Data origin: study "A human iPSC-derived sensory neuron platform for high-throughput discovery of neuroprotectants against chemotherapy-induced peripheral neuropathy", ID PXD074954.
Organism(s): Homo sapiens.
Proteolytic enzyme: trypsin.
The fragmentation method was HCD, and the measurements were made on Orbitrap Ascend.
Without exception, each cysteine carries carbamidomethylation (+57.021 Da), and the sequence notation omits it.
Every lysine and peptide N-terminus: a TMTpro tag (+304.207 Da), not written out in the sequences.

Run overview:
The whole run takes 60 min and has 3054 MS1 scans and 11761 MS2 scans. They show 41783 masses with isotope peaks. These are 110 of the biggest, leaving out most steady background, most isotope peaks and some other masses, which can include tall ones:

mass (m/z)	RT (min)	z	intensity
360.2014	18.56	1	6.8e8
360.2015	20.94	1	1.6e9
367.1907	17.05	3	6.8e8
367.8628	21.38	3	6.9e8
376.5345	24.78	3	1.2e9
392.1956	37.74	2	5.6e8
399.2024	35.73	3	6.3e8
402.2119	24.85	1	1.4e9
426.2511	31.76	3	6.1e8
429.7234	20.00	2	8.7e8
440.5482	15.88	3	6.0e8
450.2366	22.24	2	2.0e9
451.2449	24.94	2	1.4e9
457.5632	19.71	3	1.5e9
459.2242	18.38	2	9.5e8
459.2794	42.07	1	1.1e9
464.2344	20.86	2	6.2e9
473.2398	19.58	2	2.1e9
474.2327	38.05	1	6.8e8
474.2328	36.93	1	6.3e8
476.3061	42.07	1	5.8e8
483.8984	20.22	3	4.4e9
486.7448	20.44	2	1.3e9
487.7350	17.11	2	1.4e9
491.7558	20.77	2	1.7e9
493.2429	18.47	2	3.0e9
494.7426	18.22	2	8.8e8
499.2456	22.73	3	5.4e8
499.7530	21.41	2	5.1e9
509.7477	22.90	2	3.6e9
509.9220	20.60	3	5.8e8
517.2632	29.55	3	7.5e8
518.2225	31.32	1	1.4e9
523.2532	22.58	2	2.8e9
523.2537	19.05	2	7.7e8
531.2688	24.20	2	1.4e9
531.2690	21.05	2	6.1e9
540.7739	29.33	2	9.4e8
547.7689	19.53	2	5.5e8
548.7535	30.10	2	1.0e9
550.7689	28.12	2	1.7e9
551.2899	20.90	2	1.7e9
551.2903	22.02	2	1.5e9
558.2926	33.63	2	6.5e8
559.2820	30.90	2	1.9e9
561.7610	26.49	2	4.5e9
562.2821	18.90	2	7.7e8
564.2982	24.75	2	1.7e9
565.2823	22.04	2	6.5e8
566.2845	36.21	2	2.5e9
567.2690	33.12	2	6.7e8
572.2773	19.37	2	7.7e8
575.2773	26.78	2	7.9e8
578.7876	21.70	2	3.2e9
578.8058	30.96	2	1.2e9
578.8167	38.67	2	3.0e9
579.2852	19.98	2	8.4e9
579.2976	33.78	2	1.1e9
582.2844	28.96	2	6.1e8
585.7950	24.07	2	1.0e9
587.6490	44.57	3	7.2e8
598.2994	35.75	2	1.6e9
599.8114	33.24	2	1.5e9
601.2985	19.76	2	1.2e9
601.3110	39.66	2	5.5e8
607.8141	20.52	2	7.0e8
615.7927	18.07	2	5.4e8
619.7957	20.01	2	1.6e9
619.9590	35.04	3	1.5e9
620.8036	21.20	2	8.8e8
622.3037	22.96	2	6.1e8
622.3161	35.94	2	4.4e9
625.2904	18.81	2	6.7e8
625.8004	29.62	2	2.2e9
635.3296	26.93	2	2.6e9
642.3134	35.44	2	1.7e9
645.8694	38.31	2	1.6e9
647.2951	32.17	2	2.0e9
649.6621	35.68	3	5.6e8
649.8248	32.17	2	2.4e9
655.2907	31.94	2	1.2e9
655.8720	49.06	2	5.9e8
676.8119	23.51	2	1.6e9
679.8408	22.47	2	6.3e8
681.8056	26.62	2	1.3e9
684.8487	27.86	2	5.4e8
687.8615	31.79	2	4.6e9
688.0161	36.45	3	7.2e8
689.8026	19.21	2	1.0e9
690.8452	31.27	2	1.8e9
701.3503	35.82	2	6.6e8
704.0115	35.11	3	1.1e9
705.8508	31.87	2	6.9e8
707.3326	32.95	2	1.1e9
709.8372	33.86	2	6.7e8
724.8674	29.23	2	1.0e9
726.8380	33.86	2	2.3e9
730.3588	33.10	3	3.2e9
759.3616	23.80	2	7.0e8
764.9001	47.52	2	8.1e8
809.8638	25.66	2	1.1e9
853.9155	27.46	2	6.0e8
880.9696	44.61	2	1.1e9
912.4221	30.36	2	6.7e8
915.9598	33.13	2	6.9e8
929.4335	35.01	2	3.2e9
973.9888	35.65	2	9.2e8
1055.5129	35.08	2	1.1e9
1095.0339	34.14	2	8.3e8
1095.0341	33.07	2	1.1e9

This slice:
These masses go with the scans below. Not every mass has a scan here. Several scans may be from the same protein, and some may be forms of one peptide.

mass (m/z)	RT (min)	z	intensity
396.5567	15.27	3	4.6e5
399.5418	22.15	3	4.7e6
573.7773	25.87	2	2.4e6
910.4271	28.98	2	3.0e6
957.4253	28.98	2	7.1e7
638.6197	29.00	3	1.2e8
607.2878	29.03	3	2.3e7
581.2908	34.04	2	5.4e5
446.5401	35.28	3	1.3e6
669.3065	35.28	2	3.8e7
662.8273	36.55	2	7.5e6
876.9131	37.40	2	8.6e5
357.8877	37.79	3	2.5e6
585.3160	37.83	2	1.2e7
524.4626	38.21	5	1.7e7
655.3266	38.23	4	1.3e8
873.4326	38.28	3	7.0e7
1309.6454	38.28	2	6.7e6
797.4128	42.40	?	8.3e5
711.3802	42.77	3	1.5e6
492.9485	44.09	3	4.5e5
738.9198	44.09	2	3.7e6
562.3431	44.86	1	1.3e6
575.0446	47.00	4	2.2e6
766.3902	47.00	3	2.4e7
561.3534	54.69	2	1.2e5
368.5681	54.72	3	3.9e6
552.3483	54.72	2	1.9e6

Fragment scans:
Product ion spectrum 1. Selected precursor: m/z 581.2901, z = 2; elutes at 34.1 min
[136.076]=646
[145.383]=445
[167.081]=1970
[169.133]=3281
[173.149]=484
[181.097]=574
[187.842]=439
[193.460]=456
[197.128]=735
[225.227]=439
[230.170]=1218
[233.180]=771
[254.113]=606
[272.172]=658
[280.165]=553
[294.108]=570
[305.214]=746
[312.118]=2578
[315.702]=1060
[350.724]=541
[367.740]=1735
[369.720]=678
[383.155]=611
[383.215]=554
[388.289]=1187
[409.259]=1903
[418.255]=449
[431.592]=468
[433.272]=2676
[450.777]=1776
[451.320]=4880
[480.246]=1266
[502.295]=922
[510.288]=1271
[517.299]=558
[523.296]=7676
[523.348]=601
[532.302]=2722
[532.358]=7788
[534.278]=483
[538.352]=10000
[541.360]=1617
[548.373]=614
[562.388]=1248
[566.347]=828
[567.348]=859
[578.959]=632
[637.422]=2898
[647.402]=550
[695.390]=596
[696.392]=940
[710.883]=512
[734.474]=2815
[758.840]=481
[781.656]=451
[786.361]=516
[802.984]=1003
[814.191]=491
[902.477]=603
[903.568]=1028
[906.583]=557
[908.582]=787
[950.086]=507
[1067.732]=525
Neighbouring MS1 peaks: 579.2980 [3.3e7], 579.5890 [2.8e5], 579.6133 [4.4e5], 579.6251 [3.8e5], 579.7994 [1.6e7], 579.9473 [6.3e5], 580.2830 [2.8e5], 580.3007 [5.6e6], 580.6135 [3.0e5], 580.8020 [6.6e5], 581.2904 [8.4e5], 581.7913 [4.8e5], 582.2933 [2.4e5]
Suggested sequence: not identified

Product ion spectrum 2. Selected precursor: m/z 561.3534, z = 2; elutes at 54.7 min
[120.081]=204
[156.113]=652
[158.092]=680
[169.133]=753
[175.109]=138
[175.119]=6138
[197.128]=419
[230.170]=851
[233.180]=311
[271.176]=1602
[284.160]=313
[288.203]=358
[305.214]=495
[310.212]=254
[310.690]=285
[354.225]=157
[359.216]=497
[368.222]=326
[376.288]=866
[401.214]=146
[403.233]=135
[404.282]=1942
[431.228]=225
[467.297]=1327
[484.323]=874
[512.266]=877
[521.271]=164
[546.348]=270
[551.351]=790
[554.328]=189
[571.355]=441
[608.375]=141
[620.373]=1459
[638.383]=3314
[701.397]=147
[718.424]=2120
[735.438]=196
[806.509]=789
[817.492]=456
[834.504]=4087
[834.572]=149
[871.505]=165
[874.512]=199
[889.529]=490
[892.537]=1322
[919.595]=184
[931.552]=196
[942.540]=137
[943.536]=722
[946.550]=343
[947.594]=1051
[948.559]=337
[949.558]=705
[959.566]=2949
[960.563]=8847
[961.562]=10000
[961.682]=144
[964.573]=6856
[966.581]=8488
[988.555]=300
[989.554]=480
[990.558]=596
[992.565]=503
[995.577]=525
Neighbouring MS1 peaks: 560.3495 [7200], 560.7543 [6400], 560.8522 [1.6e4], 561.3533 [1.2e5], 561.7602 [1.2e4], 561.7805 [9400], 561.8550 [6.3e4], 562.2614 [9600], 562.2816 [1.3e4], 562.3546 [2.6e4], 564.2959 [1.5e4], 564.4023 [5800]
Suggested sequence: VFSPVIR (0.99)
Marked peaks:
175.119  y1 +R
288.203  y2 +I
484.323  y4 +PV
571.355  y5 +S
718.424  y6 +F
404.282  b1 +V
551.351  b2 +F
638.383  b3 +S
735.438  b4 +P
834.504  b5 +V
947.594  b6 +I
158.092  y1-NH3
271.176  y2-NH3
467.297  y4-NH3
554.328  y5-NH3
701.397  y6-NH3
620.373  b3-H2O
376.288  a1
806.509  a5
919.595  a6
284.160  int(SPV)
310.212  int(PVI)
431.228  int(FSPV)
120.081  immonium F
305.214  whole tag

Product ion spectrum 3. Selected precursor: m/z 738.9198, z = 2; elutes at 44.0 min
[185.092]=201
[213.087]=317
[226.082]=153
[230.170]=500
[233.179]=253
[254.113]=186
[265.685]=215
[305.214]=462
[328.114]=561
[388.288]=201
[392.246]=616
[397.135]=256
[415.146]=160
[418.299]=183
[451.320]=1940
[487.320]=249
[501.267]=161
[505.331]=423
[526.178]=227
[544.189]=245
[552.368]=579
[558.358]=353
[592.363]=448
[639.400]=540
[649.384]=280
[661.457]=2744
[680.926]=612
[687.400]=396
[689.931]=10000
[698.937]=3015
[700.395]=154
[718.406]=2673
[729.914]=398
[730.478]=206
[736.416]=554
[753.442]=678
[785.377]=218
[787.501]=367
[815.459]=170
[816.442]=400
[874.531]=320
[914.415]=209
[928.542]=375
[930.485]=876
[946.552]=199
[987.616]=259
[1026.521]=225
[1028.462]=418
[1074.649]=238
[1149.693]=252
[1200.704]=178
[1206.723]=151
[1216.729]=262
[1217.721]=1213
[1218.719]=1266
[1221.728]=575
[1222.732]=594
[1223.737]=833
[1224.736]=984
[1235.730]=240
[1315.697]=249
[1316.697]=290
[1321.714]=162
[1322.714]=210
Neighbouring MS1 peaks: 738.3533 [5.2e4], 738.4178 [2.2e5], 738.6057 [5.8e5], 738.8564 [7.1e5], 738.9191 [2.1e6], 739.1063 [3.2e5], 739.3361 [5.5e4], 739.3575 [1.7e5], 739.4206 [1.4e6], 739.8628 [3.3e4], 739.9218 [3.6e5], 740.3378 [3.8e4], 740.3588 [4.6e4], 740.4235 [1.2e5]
Suggested sequence: SLSGS[+79.9663]PLK (0.99)
Marked peaks:
451.320  y1 +K
661.457  y3 +PL
392.246  b1 +S
505.331  b2 +L
592.363  b3 +S
649.384  b4 +G
1026.521  b7 +S[+79.9663]PL
730.478  y4-H3PO4
787.501  y5-H3PO4
874.531  y6-H3PO4
987.616  y7-H3PO4
487.320  b2-H2O
718.406  b5-H3PO4
815.459  b6-H3PO4
928.542  b7-H3PO4
689.931  p-H3PO4²⁺
729.914  p-H2O²⁺
305.214  whole tag

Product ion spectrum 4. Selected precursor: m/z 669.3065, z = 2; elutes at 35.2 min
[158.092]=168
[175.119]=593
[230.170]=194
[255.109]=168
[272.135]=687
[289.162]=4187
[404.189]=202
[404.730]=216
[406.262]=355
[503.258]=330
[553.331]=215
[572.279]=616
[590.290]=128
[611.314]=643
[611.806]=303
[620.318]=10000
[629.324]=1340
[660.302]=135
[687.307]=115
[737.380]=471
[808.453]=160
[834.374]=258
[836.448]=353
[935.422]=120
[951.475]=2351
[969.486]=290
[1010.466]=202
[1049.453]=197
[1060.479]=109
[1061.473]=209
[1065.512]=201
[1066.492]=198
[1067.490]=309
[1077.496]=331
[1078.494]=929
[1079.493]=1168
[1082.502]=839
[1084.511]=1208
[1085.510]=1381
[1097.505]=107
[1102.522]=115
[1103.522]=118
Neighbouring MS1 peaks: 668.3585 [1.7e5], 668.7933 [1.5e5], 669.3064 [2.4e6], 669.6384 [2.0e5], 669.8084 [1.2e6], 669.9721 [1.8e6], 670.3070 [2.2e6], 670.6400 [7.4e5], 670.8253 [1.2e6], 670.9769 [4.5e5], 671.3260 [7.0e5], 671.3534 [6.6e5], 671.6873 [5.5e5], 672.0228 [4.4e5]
Suggested sequence: TFDS[+79.9663]VDNR (0.99)
Marked peaks:
175.119  y1 +R
289.162  y2 +N
404.189  y3 +D
503.258  y4 +V
406.262  b1 +T
553.331  b2 +F
1049.453  b6
158.092  y1-NH3
272.135  y2-NH3
572.279  y5-H3PO4
687.307  y6-H3PO4
834.374  y7-H3PO4
737.380  b4-H3PO4
836.448  b5-H3PO4
951.475  b6-H3PO4
1065.512  b7-H3PO4
620.318  p-H3PO4²⁺
660.302  p-H2O²⁺

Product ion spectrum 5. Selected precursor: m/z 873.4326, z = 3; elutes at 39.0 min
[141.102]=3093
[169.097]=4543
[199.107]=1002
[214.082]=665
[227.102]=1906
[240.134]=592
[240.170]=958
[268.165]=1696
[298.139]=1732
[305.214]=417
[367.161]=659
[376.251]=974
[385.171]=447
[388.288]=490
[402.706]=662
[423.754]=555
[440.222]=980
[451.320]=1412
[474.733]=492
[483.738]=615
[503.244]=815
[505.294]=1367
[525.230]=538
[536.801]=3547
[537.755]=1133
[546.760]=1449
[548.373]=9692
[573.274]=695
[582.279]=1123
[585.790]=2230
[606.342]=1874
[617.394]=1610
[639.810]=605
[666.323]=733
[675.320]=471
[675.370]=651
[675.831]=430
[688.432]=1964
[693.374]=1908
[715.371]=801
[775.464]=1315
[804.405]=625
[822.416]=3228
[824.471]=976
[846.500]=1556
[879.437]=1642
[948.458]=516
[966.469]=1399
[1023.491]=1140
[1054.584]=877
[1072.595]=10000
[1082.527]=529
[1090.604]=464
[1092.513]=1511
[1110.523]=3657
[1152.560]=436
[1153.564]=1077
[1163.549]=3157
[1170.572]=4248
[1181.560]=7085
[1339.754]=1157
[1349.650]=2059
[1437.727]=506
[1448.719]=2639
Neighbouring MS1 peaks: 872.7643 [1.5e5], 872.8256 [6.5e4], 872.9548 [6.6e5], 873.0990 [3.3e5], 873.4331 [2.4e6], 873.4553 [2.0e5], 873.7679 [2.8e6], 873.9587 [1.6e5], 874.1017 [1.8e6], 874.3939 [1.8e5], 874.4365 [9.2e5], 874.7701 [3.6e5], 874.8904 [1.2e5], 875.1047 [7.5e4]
Suggested sequence: AETSEGSGSAPAVPEASAS[+79.9663]PK (0.99)
Marked peaks:
451.320  y1 +K
548.373  y2 +P
715.371  y3 +S[+79.9663]
1170.572  y8
585.790  y8²⁺
1437.727  y11 +PAV
376.251  b1 +A
505.294  b2 +E
606.342  b3 +T
693.374  b4 +S
822.416  b5 +E
879.437  b6 +G
966.469  b7 +S
1023.491  b8 +G
1110.523  b9 +S
1181.560  b10 +A
1349.650  b12 +PA
1448.719  b13 +V
617.394  y3-H3PO4
688.432  y4-H3PO4
775.464  y5-H3PO4
846.500  y6-H3PO4
423.754  y6-H3PO4²⁺
1072.595  y8-H3PO4
1152.560  y8-H2O
536.801  y8-H3PO4²⁺
1339.754  y11-H3PO4
675.370  b4-H2O
804.405  b5-H2O
948.458  b7-H2O
1092.513  b9-H2O
1163.549  b10-H2O
1082.527  a9
1153.564  a10
141.102  int(AP-CO)
169.097  int(AP)
199.107  int(PE-CO)
227.102  int(PE)
240.134  int(APA)
268.165  int(PAV)
298.139  int(PEA)
385.171  int(PEAS)
305.214  whole tag

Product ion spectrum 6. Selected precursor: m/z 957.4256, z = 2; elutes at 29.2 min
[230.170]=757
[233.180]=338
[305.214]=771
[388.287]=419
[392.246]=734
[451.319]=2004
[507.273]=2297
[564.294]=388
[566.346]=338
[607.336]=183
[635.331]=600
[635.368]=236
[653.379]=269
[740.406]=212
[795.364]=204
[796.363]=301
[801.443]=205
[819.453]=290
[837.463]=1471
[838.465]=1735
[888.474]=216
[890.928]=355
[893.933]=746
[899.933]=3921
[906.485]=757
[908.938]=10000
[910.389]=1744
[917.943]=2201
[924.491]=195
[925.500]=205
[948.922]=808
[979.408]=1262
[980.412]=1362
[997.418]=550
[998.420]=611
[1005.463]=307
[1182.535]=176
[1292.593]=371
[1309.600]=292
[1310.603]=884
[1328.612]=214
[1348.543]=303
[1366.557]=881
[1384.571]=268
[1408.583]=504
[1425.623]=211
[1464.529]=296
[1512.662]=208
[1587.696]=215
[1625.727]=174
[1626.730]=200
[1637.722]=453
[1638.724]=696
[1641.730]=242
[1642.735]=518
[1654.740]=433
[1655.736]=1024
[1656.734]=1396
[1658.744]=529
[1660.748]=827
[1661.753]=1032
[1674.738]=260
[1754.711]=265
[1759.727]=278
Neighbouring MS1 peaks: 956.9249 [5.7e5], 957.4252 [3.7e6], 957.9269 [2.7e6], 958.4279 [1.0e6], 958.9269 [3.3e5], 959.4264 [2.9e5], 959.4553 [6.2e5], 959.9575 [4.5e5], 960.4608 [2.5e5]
Suggested sequence: SDGACDS[+79.9663]PSSDK (0.99)
Marked peaks:
451.319  y1 +K
566.346  y2 +D
653.379  y3 +S
740.406  y4 +S
837.463  y5 +P
392.246  b1 +S
507.273  b2 +D
564.294  b3 +G
635.331  b4 +A
795.364  b5 +C
910.389  b6 +D
635.368  y3-H2O
819.453  y5-H2O
906.485  y6-H3PO4
1309.600  y10-H3PO4
979.408  b7-H3PO4
607.336  a4
305.214  whole tag
980.412  b7-H3PO4+i

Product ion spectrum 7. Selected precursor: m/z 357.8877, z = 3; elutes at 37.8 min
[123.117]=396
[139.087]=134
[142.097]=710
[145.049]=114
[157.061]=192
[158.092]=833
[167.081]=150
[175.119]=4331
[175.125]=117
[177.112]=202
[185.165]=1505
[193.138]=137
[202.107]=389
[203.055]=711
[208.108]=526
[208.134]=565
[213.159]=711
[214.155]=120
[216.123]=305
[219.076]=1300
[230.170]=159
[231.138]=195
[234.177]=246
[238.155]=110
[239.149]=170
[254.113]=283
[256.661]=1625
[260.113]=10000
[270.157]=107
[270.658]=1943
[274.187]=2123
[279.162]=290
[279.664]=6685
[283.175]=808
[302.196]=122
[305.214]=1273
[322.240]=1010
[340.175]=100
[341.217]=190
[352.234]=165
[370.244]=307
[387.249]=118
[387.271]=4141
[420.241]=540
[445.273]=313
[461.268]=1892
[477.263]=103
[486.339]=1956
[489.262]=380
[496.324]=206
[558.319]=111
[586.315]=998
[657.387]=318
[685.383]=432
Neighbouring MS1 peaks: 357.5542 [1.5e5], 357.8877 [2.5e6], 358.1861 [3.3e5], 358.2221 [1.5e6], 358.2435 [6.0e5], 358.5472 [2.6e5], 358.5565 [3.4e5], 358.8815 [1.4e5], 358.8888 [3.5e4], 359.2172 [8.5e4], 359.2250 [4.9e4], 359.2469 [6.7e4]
Suggested sequence: DS[-18.0106]PVIVR (0.90)
Marked peaks:
175.119  y1 +R
274.187  y2 +V
387.271  y3 +I
486.339  y4 +V
420.241  b1 +D
489.262  b2 +S[-18.0106]
586.315  b3 +P
685.383  b4 +V
158.092  y1-NH3
370.244  y3-NH3
461.268  a2
558.319  a3
657.387  a4
305.214  whole tag

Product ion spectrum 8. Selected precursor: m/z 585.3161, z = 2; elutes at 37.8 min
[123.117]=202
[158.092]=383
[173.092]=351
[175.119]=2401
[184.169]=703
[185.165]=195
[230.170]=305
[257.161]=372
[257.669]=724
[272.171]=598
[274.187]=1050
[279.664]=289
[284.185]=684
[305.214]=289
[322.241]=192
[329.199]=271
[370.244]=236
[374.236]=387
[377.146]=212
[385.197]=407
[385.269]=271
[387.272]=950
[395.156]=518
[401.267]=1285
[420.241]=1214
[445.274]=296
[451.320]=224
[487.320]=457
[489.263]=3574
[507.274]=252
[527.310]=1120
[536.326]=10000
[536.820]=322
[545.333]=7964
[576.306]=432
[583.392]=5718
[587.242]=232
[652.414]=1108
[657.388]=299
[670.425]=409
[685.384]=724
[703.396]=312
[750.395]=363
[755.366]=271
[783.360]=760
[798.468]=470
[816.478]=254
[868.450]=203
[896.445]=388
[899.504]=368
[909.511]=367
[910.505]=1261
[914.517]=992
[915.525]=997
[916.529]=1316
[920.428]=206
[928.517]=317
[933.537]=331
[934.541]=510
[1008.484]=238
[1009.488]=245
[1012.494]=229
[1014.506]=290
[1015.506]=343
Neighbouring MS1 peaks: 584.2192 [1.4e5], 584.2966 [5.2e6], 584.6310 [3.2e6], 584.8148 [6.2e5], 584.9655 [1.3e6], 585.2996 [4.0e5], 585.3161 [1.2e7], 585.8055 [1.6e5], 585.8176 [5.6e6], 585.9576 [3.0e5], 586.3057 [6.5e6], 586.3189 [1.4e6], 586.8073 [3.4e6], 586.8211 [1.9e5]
Relative to scan 7, the neutral mass is about 97.98 Da heavier. The peaks in common include scan 7's b1, y1, y2 and y3. Shifted by that mass: scan 7's b2 to 587.242, b4 to 783.360.
Suggested sequence: DS[+79.9663]PVIVR (0.99)
Marked peaks:
175.119  y1 +R
274.187  y2 +V
387.272  y3 +I
583.392  y5 +PV
750.395  y6 +S[+79.9663]
420.241  b1 +D
587.242  b2 +S[+79.9663]
783.360  b4 +PV
896.445  b5 +I
158.092  y1-NH3
257.161  y2-NH3
370.244  y3-NH3
652.414  y6-H3PO4
489.263  b2-H3PO4
685.384  b4-H3PO4
798.468  b5-H3PO4
755.366  a4
868.450  a5
536.326  p-H3PO4²⁺
576.306  p-H2O²⁺
305.214  whole tag

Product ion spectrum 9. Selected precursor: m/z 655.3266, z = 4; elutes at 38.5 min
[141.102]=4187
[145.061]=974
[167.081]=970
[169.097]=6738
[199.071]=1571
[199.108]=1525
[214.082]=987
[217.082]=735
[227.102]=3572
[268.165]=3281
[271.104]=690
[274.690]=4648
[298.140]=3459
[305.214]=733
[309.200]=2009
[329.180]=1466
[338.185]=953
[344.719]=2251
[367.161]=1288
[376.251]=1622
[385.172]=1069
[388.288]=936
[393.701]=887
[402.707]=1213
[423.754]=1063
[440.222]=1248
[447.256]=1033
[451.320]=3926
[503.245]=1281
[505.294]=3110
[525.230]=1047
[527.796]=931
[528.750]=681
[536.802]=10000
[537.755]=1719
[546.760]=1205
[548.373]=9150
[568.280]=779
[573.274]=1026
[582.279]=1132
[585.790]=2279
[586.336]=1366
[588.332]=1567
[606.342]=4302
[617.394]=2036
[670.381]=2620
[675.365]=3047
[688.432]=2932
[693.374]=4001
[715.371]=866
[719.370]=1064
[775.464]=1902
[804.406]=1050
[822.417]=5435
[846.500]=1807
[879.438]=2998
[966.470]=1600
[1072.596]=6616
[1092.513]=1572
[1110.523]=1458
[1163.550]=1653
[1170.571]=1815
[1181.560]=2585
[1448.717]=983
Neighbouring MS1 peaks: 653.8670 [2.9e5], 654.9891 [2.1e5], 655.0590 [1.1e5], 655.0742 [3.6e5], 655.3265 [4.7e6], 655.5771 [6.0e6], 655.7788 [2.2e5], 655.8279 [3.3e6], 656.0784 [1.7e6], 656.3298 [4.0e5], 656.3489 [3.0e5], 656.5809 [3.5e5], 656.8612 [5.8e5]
The same neutral mass as scan 5, in a different charge state and at about the same time. Shared peaks include that scan's b9, b10, b13, y1, y2, y3, y8 and y8²⁺.
Suggested sequence: AETSEGSGSAPAVPEASAS[+79.9663]PK (0.99)
Marked peaks:
451.320  y1 +K
548.373  y2 +P
274.690  y2²⁺
715.371  y3 +S[+79.9663]
1170.571  y8
585.790  y8²⁺
719.370  y11²⁺ +PAV
376.251  b1 +A
505.294  b2 +E
606.342  b3 +T
693.374  b4 +S
822.417  b5 +E
879.438  b6 +G
966.470  b7 +S
1110.523  b9 +GS
1181.560  b10 +A
1448.717  b13 +PAV
617.394  y3-H3PO4
309.200  y3-H3PO4²⁺
688.432  y4-H3PO4
344.719  y4-H3PO4²⁺
775.464  y5-H3PO4
846.500  y6-H3PO4
423.754  y6-H3PO4²⁺
528.750  y7-NH3²⁺
1072.596  y8-H3PO4
536.802  y8-H3PO4²⁺
586.336  y9-H3PO4²⁺
670.381  y11-H3PO4²⁺
588.332  b3-H2O
675.365  b4-H2O
804.406  b5-H2O
1092.513  b9-H2O
1163.550  b10-H2O
141.102  int(AP-CO)
145.061  int(GS)
169.097  int(AP)
199.071  int(SE-H2O)
199.108  int(PE-CO)
217.082  int(SE)
227.102  int(PE)
268.165  int(PAV)
298.140  int(PEA)
385.172  int(PEAS)
305.214  whole tag

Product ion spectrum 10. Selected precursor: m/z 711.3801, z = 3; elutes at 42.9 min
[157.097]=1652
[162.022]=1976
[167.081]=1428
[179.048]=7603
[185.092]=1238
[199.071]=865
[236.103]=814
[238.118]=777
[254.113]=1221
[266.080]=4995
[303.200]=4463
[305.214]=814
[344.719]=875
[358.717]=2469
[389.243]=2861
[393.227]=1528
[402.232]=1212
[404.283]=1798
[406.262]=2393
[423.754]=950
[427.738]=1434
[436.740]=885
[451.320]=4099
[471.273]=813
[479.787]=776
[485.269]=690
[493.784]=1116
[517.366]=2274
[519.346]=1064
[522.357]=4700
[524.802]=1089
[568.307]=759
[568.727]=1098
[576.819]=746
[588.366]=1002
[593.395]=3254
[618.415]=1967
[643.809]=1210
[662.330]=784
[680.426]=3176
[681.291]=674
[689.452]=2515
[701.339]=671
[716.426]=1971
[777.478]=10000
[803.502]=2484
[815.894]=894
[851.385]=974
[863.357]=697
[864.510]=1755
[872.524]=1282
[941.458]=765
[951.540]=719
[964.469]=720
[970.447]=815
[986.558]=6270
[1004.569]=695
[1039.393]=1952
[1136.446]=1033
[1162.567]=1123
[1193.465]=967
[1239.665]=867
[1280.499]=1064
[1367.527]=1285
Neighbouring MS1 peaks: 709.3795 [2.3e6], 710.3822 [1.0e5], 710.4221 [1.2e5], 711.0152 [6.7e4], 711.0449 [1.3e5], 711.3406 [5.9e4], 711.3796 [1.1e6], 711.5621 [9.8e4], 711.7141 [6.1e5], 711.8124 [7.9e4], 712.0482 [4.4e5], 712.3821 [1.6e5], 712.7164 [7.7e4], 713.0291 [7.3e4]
Suggested sequence: VLTANS[+79.9663]NPSSPSAAK (0.99)
Marked peaks:
451.320  y1 +K
522.357  y2 +A
593.395  y3 +A
680.426  y4 +S
777.478  y5 +P
389.243  y5²⁺
864.510  y6 +S
951.540  y7 +S
524.802  y8²⁺ +P
404.283  b1 +V
517.366  b2 +L
618.415  b3 +T
689.452  b4 +A
803.502  b5 +N
423.754  y6-H2O²⁺
872.524  b6-H3PO4
986.558  b7-H3PO4
157.097  int(PS-CO)
167.081  int(PS-H2O)
185.092  int(PS)
305.214  whole tag

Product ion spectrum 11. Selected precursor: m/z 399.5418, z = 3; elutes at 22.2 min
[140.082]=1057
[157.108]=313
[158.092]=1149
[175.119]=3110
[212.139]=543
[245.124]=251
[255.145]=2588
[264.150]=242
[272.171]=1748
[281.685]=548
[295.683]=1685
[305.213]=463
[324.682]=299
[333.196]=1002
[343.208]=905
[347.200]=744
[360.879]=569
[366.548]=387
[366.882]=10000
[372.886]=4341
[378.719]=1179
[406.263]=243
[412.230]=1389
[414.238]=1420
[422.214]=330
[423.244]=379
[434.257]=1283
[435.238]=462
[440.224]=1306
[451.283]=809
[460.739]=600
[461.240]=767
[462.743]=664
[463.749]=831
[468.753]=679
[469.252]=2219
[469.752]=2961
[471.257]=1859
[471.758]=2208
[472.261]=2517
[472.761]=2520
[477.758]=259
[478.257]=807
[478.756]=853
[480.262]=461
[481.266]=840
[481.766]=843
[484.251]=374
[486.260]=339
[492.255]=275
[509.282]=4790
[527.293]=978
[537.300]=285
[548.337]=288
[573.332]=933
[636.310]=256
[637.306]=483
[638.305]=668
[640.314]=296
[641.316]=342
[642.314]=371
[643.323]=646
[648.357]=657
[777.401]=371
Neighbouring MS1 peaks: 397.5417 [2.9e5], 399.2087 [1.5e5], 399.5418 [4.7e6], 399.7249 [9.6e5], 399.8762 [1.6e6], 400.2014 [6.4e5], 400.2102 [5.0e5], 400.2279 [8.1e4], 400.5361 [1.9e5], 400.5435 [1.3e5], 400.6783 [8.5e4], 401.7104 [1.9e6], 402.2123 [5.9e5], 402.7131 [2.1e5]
Suggested sequence: ERPS[+79.9663]APR (0.95)
Marked peaks:
175.119  y1 +R
272.171  y2 +P
343.208  y3 +A
434.257  b1 +E
295.683  b2²⁺ +R
157.108  y1-H2O
158.092  y1-NH3
255.145  y2-NH3
412.230  y4-H3PO4
509.282  y5-H3PO4
333.196  y6-H3PO4²⁺
573.332  b2-NH3
378.719  b4-H3PO4²⁺
414.238  b5-H3PO4²⁺
406.263  a1
366.882  p-H3PO4³⁺
305.213  whole tag

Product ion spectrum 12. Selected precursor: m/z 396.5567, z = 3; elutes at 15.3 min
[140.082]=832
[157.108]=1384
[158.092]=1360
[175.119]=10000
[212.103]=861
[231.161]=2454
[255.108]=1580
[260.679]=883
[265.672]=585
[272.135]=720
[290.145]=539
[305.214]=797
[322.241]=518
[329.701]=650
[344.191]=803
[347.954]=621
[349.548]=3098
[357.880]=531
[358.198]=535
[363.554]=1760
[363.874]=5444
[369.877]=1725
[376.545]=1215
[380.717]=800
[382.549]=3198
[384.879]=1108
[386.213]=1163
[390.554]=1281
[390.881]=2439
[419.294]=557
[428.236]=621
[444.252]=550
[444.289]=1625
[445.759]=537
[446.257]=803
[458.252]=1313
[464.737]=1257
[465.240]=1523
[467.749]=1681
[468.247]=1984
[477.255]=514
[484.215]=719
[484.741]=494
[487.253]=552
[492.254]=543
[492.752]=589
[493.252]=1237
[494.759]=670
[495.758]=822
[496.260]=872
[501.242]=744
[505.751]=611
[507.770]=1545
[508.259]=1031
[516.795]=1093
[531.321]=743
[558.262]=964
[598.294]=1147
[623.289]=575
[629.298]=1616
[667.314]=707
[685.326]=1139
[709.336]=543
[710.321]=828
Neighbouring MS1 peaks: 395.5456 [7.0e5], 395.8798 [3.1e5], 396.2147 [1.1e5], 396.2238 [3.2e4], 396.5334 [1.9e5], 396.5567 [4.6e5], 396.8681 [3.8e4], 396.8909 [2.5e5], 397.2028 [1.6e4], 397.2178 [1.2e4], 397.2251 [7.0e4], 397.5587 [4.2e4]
Suggested sequence: RSPDRD[-18.0106]R (0.85)
Marked peaks:
175.119  y1 +R
272.135  y2 +D[-18.0106]
428.236  y3 +R
231.161  b1²⁺ +R
380.717  b4²⁺ +SPD
157.108  y1-H2O
158.092  y1-NH3
255.108  y2-NH3
623.289  y5-NH3
709.336  y6-H2O
710.321  y6-NH3
531.321  b2-NH3
265.672  b2-H2O²⁺
390.554  p-H2O³⁺
390.881  p-NH3³⁺
305.214  whole tag

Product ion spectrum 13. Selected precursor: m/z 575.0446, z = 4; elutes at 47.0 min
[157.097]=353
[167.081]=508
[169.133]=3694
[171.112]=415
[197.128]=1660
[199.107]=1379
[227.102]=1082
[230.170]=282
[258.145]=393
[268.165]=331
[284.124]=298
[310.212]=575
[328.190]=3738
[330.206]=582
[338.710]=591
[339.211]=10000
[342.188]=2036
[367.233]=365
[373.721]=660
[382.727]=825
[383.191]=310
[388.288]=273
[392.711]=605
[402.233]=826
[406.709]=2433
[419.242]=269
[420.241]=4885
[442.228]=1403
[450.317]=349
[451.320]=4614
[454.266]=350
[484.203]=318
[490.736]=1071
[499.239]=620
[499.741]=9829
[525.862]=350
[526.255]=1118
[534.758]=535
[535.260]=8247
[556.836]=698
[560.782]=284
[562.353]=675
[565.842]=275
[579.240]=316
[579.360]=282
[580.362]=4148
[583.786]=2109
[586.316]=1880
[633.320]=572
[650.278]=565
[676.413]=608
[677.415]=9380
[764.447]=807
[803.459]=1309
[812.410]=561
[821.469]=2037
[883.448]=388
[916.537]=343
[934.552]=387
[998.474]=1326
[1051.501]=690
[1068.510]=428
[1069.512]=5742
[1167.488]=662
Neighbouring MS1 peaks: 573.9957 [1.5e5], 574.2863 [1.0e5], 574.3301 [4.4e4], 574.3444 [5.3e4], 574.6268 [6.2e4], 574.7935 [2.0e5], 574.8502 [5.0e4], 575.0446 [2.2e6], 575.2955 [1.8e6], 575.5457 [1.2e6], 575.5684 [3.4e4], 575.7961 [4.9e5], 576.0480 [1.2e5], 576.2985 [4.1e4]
Suggested sequence: DPS[+79.9663]PEADAPVLGSPEK (0.99)
Marked peaks:
451.320  y1 +K
580.362  y2 +E
677.415  y3 +P
339.211  y3²⁺
764.447  y4 +S
382.727  y4²⁺
821.469  y5 +G
934.552  y6 +L
565.842  y8²⁺ +PV
420.241  b1 +D
1167.488  b8
562.353  y2-H2O
330.206  y3-H2O²⁺
373.721  y4-H2O²⁺
803.459  y5-H2O
402.233  y5-H2O²⁺
916.537  y6-H2O
556.836  y8-H2O²⁺
586.316  b3-H3PO4
812.410  b5-H3PO4
883.448  b6-H3PO4
998.474  b7-H3PO4
1069.512  b8-H3PO4
169.133  int(PV-CO)
171.112  int(LG)
197.128  int(PV)
199.107  int(PE-CO)
227.102  int(PE)
258.145  int(LGS)
268.165  int(APV)
284.124  int(DAP)
310.212  int(PVL)
367.233  int(PVLG)
383.191  int(DAPV)
454.266  int(PVLGS)
484.203  int(PEADA)

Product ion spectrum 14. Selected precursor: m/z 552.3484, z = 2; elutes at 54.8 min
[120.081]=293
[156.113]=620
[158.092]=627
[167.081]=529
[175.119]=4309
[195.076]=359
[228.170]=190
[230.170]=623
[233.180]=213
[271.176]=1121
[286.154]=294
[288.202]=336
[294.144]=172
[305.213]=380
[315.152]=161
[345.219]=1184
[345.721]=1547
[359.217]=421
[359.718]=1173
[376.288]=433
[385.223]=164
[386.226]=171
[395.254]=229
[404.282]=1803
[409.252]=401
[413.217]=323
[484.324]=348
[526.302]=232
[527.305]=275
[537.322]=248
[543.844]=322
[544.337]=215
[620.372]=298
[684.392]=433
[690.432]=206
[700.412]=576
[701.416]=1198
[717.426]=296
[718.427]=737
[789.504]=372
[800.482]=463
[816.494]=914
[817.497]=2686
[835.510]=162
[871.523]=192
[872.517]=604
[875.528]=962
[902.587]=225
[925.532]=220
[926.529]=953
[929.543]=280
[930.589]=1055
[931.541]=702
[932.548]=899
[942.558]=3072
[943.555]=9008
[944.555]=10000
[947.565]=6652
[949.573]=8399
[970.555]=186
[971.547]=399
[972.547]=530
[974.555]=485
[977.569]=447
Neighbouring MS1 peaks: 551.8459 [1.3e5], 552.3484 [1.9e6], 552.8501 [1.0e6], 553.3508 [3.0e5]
Against scan 2, the neutral mass is about 18.01 Da lighter. Shared peaks include that scan's b1, y1, y2 and y4. Moved by the same mass: that scan's b3 to 620.372, b4 to 717.426, b5 to 816.494, y6 to 700.412.
Suggested sequence: VFS[-18.0106]PVIR (0.90)
Marked peaks:
175.119  y1 +R
288.202  y2 +I
484.324  y4 +PV
700.412  y6 +FS[-18.0106]
404.282  b1 +V
620.372  b3 +FS[-18.0106]
717.426  b4 +P
816.494  b5 +V
158.092  y1-NH3
271.176  y2-NH3
376.288  a1
120.081  immonium F
305.213  whole tag

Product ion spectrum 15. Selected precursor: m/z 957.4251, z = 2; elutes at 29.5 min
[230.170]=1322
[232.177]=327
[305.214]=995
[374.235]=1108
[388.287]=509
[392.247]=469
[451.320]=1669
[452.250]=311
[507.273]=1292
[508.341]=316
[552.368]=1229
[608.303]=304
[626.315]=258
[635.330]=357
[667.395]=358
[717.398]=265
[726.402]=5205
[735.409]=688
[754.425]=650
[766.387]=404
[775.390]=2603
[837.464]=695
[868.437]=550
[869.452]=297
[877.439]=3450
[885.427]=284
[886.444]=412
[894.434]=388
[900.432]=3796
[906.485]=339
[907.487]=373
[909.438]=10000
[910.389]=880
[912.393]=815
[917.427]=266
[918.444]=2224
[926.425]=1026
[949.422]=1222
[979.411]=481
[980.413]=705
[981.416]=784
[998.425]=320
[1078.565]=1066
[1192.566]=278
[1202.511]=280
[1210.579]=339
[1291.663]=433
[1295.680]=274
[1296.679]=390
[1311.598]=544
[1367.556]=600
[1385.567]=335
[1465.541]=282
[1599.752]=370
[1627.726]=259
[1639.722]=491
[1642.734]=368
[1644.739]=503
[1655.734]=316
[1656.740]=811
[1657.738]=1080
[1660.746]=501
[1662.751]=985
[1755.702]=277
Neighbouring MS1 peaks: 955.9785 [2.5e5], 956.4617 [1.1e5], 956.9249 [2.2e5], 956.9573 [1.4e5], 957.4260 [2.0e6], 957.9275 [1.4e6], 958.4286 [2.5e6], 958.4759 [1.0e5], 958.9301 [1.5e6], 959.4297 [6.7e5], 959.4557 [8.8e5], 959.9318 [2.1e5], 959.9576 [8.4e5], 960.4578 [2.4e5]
Same precursor as scan 6 and at about the same time. Recurring here: scan 6's b1, b2, b4, b6, y1 and y5.
Suggested sequence: SDGACDS[+79.9663]PSSDK (0.85)
Marked peaks:
451.320  y1 +K
837.464  y5
392.247  b1 +S
507.273  b2 +D
635.330  b4 +GA
910.389  b6 +CD
906.485  y6-H3PO4
979.411  b7-H3PO4
305.214  whole tag
907.487  y6-H3PO4+i

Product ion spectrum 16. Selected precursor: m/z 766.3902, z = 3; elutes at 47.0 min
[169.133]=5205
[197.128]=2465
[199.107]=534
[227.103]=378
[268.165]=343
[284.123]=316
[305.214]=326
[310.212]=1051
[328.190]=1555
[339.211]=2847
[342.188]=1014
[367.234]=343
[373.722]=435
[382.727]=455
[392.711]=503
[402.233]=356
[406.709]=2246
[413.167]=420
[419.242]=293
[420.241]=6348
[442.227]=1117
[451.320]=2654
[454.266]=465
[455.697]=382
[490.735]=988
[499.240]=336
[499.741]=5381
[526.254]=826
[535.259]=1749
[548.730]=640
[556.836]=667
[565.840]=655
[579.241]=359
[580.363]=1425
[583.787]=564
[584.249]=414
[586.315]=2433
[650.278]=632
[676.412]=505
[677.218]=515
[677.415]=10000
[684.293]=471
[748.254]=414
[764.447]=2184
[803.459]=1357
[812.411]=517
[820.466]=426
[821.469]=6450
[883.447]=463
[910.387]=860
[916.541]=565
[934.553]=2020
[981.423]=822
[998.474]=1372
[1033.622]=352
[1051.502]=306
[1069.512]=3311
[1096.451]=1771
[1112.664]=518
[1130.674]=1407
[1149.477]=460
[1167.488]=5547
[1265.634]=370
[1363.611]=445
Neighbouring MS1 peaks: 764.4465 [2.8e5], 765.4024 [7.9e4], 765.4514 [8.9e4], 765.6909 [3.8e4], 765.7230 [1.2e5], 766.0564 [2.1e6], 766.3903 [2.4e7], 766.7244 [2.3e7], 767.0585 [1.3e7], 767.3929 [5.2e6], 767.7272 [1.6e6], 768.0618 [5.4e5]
The same neutral mass as scan 13, in a different charge state and at about the same time. Shared peaks include scan 13's y2, y3, y3²⁺, y4, y4²⁺, y5, y6 and y8²⁺.
Suggested sequence: DPS[+79.9663]PEADAPVLGSPEK (0.99)
Marked peaks:
451.320  y1 +K
580.363  y2 +E
677.415  y3 +P
339.211  y3²⁺
764.447  y4 +S
382.727  y4²⁺
821.469  y5 +G
934.553  y6 +L
1033.622  y7 +V
1130.674  y8 +P
565.840  y8²⁺
420.241  b1 +D
684.293  b3 +PS[+79.9663]
910.387  b5 +PE
981.423  b6 +A
1096.451  b7 +D
1167.488  b8 +A
1363.611  b10 +PV
373.722  y4-H2O²⁺
803.459  y5-H2O
402.233  y5-H2O²⁺
916.541  y6-H2O
1112.664  y8-H2O
556.836  y8-H2O²⁺
586.315  b3-H3PO4
812.411  b5-H3PO4
883.447  b6-H3PO4
998.474  b7-H3PO4
1069.512  b8-H3PO4
1149.477  b8-H2O
1265.634  b10-H3PO4
169.133  int(PV-CO)
197.128  int(PV)
199.107  int(PE-CO)
227.103  int(PE)
268.165  int(APV)
284.123  int(DAP)
310.212  int(PVL)
367.234  int(PVLG)
413.167  int(PEAD)
454.266  int(PVLGS)
677.218  int(PS[+79.9663]PEAD)
305.214  whole tag

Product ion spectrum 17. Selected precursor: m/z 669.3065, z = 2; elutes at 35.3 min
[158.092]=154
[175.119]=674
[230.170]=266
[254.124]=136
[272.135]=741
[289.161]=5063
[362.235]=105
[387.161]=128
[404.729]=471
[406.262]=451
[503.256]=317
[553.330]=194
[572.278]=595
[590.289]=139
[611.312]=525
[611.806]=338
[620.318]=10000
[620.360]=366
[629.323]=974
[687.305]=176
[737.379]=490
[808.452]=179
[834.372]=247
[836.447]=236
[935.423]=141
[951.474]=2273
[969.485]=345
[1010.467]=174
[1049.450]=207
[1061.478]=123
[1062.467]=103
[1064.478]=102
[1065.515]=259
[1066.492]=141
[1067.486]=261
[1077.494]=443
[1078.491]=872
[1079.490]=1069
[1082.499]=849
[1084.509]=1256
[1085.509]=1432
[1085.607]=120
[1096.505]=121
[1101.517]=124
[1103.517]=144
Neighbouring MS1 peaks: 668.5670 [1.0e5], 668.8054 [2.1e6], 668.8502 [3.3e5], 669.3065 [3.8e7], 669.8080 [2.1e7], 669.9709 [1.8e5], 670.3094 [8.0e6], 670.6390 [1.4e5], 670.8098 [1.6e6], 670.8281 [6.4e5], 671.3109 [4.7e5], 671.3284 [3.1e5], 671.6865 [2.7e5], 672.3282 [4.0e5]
Same precursor as scan 4 and at about the same time. Recurring here: scan 4's b1, b2, b6, y1, y2 and y4.
Suggested sequence: TFDS[+79.9663]VDNR (0.99)
Marked peaks:
175.119  y1 +R
289.161  y2 +N
503.256  y4 +VD
406.262  b1 +T
553.330  b2 +F
1049.450  b6
158.092  y1-NH3
272.135  y2-NH3
387.161  y3-NH3
572.278  y5-H3PO4
687.305  y6-H3PO4
834.372  y7-H3PO4
737.379  b4-H3PO4
836.447  b5-H3PO4
951.474  b6-H3PO4
1065.515  b7-H3PO4
620.318  p-H3PO4²⁺

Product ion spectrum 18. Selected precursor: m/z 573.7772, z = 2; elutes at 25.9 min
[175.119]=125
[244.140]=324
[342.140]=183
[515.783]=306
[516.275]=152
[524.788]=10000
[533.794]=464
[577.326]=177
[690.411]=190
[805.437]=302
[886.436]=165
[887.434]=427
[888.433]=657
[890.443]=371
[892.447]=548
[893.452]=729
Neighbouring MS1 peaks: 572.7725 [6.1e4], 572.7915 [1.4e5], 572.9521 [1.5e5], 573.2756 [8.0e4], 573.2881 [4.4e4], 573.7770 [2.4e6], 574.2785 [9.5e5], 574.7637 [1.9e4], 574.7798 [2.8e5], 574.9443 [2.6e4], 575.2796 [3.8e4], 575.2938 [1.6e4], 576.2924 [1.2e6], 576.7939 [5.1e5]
Suggested sequence: SQGLDS[+79.9663]R (0.99)
Marked peaks:
175.119  y1 +R
577.326  b3 +SQG
690.411  b4 +L
805.437  b5 +D
244.140  y2-H3PO4
524.788  p-H3PO4²⁺

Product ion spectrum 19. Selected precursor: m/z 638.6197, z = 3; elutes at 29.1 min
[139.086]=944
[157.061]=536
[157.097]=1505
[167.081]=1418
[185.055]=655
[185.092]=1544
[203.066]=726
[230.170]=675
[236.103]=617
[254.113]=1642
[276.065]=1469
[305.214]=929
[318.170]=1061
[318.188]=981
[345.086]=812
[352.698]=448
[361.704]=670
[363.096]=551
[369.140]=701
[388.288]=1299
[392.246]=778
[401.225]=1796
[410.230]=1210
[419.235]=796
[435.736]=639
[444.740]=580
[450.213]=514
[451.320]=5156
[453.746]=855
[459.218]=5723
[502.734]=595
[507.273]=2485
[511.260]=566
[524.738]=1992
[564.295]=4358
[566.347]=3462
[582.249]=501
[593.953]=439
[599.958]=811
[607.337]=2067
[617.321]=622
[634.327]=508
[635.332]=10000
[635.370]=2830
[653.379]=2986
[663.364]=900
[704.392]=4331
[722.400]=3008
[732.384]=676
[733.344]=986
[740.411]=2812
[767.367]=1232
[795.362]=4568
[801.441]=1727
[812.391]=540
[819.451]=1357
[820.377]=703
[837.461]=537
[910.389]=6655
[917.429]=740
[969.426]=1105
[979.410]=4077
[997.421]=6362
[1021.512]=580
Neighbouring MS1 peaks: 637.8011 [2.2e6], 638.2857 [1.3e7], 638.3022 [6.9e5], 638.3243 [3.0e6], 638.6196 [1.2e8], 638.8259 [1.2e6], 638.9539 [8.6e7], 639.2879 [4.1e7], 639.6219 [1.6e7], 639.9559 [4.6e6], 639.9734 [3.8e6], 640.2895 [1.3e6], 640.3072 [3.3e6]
The same neutral mass as scan 6, in a different charge state and at about the same time. A modification may sit on another residue here, which would move the fragments between the two sites. The peaks in common include that scan's b1, b2, b3, b4, b5, b6, y1 and y2.
Suggested sequence: SDGACDSPSS[+79.9663]DK (0.65) / SDGACDSPS[+79.9663]SDK (0.30)
The peaks do not settle the modification site.
Marked peaks (best match):
451.320  y1 +K
566.347  y2 +D
733.344  y3 +S[+79.9663]
820.377  y4 +S
917.429  y5 +P
459.218  y5²⁺
502.734  y6²⁺ +S
392.246  b1 +S
507.273  b2 +D
564.295  b3 +G
635.332  b4 +A
795.362  b5 +C
910.389  b6 +D
997.421  b7 +S
635.370  y3-H3PO4
318.188  y3-H3PO4²⁺
722.400  y4-H3PO4
361.704  y4-H3PO4²⁺
819.451  y5-H3PO4
410.230  y5-H3PO4²⁺
450.213  y5-H2O²⁺
453.746  y6-H3PO4²⁺
1021.512  y7-H3PO4
511.260  y7-H3PO4²⁺
617.321  b4-H2O
979.410  b7-H2O
607.337  a4
767.367  a5
969.426  a7
157.097  int(SP-CO)
167.081  int(SP-H2O)
185.055  int(DS-H2O)
185.092  int(SP)
203.066  int(DS)
276.065  int(CD)
345.086  int(CDS-H2O)
363.096  int(CDS)
305.214  whole tag

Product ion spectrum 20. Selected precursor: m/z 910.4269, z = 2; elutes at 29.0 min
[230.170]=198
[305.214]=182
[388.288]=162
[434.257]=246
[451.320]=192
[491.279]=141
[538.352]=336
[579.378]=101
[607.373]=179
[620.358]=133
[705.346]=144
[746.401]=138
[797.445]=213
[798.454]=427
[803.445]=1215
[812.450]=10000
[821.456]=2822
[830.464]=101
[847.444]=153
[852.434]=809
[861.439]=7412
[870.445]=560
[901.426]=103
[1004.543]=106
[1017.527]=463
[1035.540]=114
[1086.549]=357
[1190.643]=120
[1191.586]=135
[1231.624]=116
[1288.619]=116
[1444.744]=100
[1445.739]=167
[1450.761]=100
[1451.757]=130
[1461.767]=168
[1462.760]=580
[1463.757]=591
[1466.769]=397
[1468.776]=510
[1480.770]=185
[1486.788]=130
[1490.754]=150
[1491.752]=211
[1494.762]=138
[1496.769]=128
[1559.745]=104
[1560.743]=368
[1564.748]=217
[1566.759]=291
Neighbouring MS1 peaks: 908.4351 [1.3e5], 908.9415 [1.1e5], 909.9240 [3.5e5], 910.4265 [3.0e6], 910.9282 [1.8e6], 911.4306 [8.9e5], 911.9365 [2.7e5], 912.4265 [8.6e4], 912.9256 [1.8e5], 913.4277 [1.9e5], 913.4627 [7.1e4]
Suggested sequence: ESVGS[+79.9663]RDS[+79.9663]SK (0.90) / ES[+79.9663]VGSRDS[+79.9663]SK (0.10)
The peaks do not settle the modification site.
Marked peaks (best match):
451.320  y1 +K
538.352  y2 +S
705.346  y3 +S[+79.9663]
434.257  b1 +E
620.358  b3 +SV
607.373  y3-H3PO4
1288.619  y9-H3PO4
746.401  b5-H3PO4
1017.527  b7-H3PO4
861.439  p-H3PO4²⁺
901.426  p-H2O²⁺
305.214  whole tag

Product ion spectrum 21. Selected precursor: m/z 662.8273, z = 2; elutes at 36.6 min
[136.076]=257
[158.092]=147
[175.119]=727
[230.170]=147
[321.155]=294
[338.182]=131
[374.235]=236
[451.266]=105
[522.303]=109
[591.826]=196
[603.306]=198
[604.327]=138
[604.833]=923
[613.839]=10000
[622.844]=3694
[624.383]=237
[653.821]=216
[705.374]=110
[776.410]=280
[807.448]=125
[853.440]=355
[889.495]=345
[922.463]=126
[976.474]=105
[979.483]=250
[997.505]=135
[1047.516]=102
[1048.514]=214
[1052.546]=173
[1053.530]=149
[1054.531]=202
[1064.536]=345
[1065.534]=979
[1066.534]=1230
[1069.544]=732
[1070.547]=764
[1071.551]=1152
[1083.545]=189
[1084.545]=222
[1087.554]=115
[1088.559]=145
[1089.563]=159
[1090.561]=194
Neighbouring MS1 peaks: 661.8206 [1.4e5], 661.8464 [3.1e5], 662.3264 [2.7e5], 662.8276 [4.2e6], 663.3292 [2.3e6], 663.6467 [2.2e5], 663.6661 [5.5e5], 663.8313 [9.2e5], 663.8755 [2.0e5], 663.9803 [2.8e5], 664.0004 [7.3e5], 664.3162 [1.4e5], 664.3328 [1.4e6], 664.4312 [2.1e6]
Suggested sequence: S[+79.9663]TETALYR (0.98)
Marked peaks:
175.119  y1 +R
338.182  y2 +Y
451.266  y3 +L
522.303  y4 +A
853.440  y7 +TET
158.092  y1-NH3
321.155  y2-NH3
604.327  b3-H3PO4
705.374  b4-H3PO4
776.410  b5-H3PO4
889.495  b6-H3PO4
613.839  p-H3PO4²⁺
653.821  p-H2O²⁺
136.076  immonium Y

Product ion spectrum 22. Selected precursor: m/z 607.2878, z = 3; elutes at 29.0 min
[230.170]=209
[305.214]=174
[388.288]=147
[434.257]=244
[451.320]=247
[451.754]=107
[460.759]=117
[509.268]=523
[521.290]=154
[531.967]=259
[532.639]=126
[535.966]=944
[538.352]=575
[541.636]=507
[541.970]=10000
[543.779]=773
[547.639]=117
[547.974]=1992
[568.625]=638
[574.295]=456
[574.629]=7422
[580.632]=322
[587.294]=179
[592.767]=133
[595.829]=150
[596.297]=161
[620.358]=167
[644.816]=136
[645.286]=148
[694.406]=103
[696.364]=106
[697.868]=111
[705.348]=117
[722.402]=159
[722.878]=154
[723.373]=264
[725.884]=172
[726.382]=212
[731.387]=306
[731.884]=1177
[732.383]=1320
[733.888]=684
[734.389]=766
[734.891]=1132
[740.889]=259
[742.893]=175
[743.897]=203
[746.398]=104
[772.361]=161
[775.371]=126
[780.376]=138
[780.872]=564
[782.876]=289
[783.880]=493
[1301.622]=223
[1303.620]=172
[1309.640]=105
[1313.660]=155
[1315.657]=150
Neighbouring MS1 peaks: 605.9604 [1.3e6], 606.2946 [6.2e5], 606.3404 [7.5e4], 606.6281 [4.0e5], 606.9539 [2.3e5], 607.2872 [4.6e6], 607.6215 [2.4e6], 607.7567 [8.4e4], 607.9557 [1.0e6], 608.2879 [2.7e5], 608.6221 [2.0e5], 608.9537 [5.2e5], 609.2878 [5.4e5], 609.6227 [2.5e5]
Same neutral mass as scan 20, at another charge and at about the same time. Shared peaks include that scan's b1, b3, y1, y2 and y3.
Suggested sequence: ESVGS[+79.9663]RDS[+79.9663]SK (0.98)
Marked peaks:
451.320  y1 +K
538.352  y2 +S
705.348  y3 +S[+79.9663]
434.257  b1 +E
521.290  b2 +S
620.358  b3 +V
722.402  y4-H3PO4
644.816  y9-H3PO4²⁺
746.398  b5-H3PO4
451.754  b6-H3PO4²⁺
509.268  b7-H3PO4²⁺
592.767  b8-H3PO4²⁺
574.629  p-H3PO4³⁺
305.214  whole tag

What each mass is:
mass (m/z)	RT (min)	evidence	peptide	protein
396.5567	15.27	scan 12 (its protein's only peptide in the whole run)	RSPDRD[-18.0106]R	SCAF4 (rests on one peptide)
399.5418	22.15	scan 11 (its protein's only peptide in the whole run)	ERPS[+79.9663]APR	NKAP (rests on one peptide)
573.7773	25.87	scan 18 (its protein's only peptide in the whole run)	SQGLDS[+79.9663]R	CKAP4 (rests on one peptide)
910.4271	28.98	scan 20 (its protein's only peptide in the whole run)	ESVGS[+79.9663]RDS[+79.9663]SK (site uncertain)	MAP1S (rests on one peptide)
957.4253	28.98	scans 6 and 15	SDGACDS[+79.9663]PSSDK	BAZ1B
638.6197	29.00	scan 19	SDGACDSPSS[+79.9663]DK (site uncertain)	BAZ1B
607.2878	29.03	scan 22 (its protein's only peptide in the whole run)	ESVGS[+79.9663]RDS[+79.9663]SK	MAP1S (rests on one peptide)
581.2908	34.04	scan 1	unassigned	-
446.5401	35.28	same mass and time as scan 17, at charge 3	TFDS[+79.9663]VDNR	CIC
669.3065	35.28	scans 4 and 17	TFDS[+79.9663]VDNR	CIC
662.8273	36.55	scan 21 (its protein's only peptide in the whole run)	S[+79.9663]TETALYR	FKBP8 (rests on one peptide)
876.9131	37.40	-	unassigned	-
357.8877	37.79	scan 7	DS[-18.0106]PVIVR	CIC
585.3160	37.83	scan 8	DS[+79.9663]PVIVR	CIC
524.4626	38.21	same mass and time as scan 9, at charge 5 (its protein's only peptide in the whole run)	AETSEGSGSAPAVPEASAS[+79.9663]PK	MECP2 (rests on one peptide)
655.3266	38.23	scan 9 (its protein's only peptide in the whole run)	AETSEGSGSAPAVPEASAS[+79.9663]PK	MECP2 (rests on one peptide)
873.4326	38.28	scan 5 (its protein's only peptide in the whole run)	AETSEGSGSAPAVPEASAS[+79.9663]PK	MECP2 (rests on one peptide)
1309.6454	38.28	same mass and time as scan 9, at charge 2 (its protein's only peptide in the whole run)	AETSEGSGSAPAVPEASAS[+79.9663]PK	MECP2 (rests on one peptide)
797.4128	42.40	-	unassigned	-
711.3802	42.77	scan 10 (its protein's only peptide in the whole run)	VLTANS[+79.9663]NPSSPSAAK	MRGBP (rests on one peptide)
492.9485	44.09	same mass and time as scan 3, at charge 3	SLSGS[+79.9663]PLK	BAZ1B
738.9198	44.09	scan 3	SLSGS[+79.9663]PLK	BAZ1B
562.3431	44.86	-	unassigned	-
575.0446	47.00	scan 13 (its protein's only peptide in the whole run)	DPS[+79.9663]PEADAPVLGSPEK	CASC3 (rests on one peptide)
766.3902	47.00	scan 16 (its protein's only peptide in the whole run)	DPS[+79.9663]PEADAPVLGSPEK	CASC3 (rests on one peptide)
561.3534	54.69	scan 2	VFSPVIR	CIC
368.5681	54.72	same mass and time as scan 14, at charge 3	VFS[-18.0106]PVIR	CIC
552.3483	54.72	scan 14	VFS[-18.0106]PVIR	CIC

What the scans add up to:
- Scans 2, 4, 7, 8, 14 and 17: 3 peptides of Protein capicua homolog (CIC, Q96RK0). These scans cover residues 808-814, 1403-1409 and 2250-2257 of its 2517 residues.
- Scans 3, 6, 15 and 19: 2 peptides of Tyrosine-protein kinase BAZ1B (BAZ1B, Q9UIG0). These scans cover residues 152-163 and 345-352 of its 1483 residues.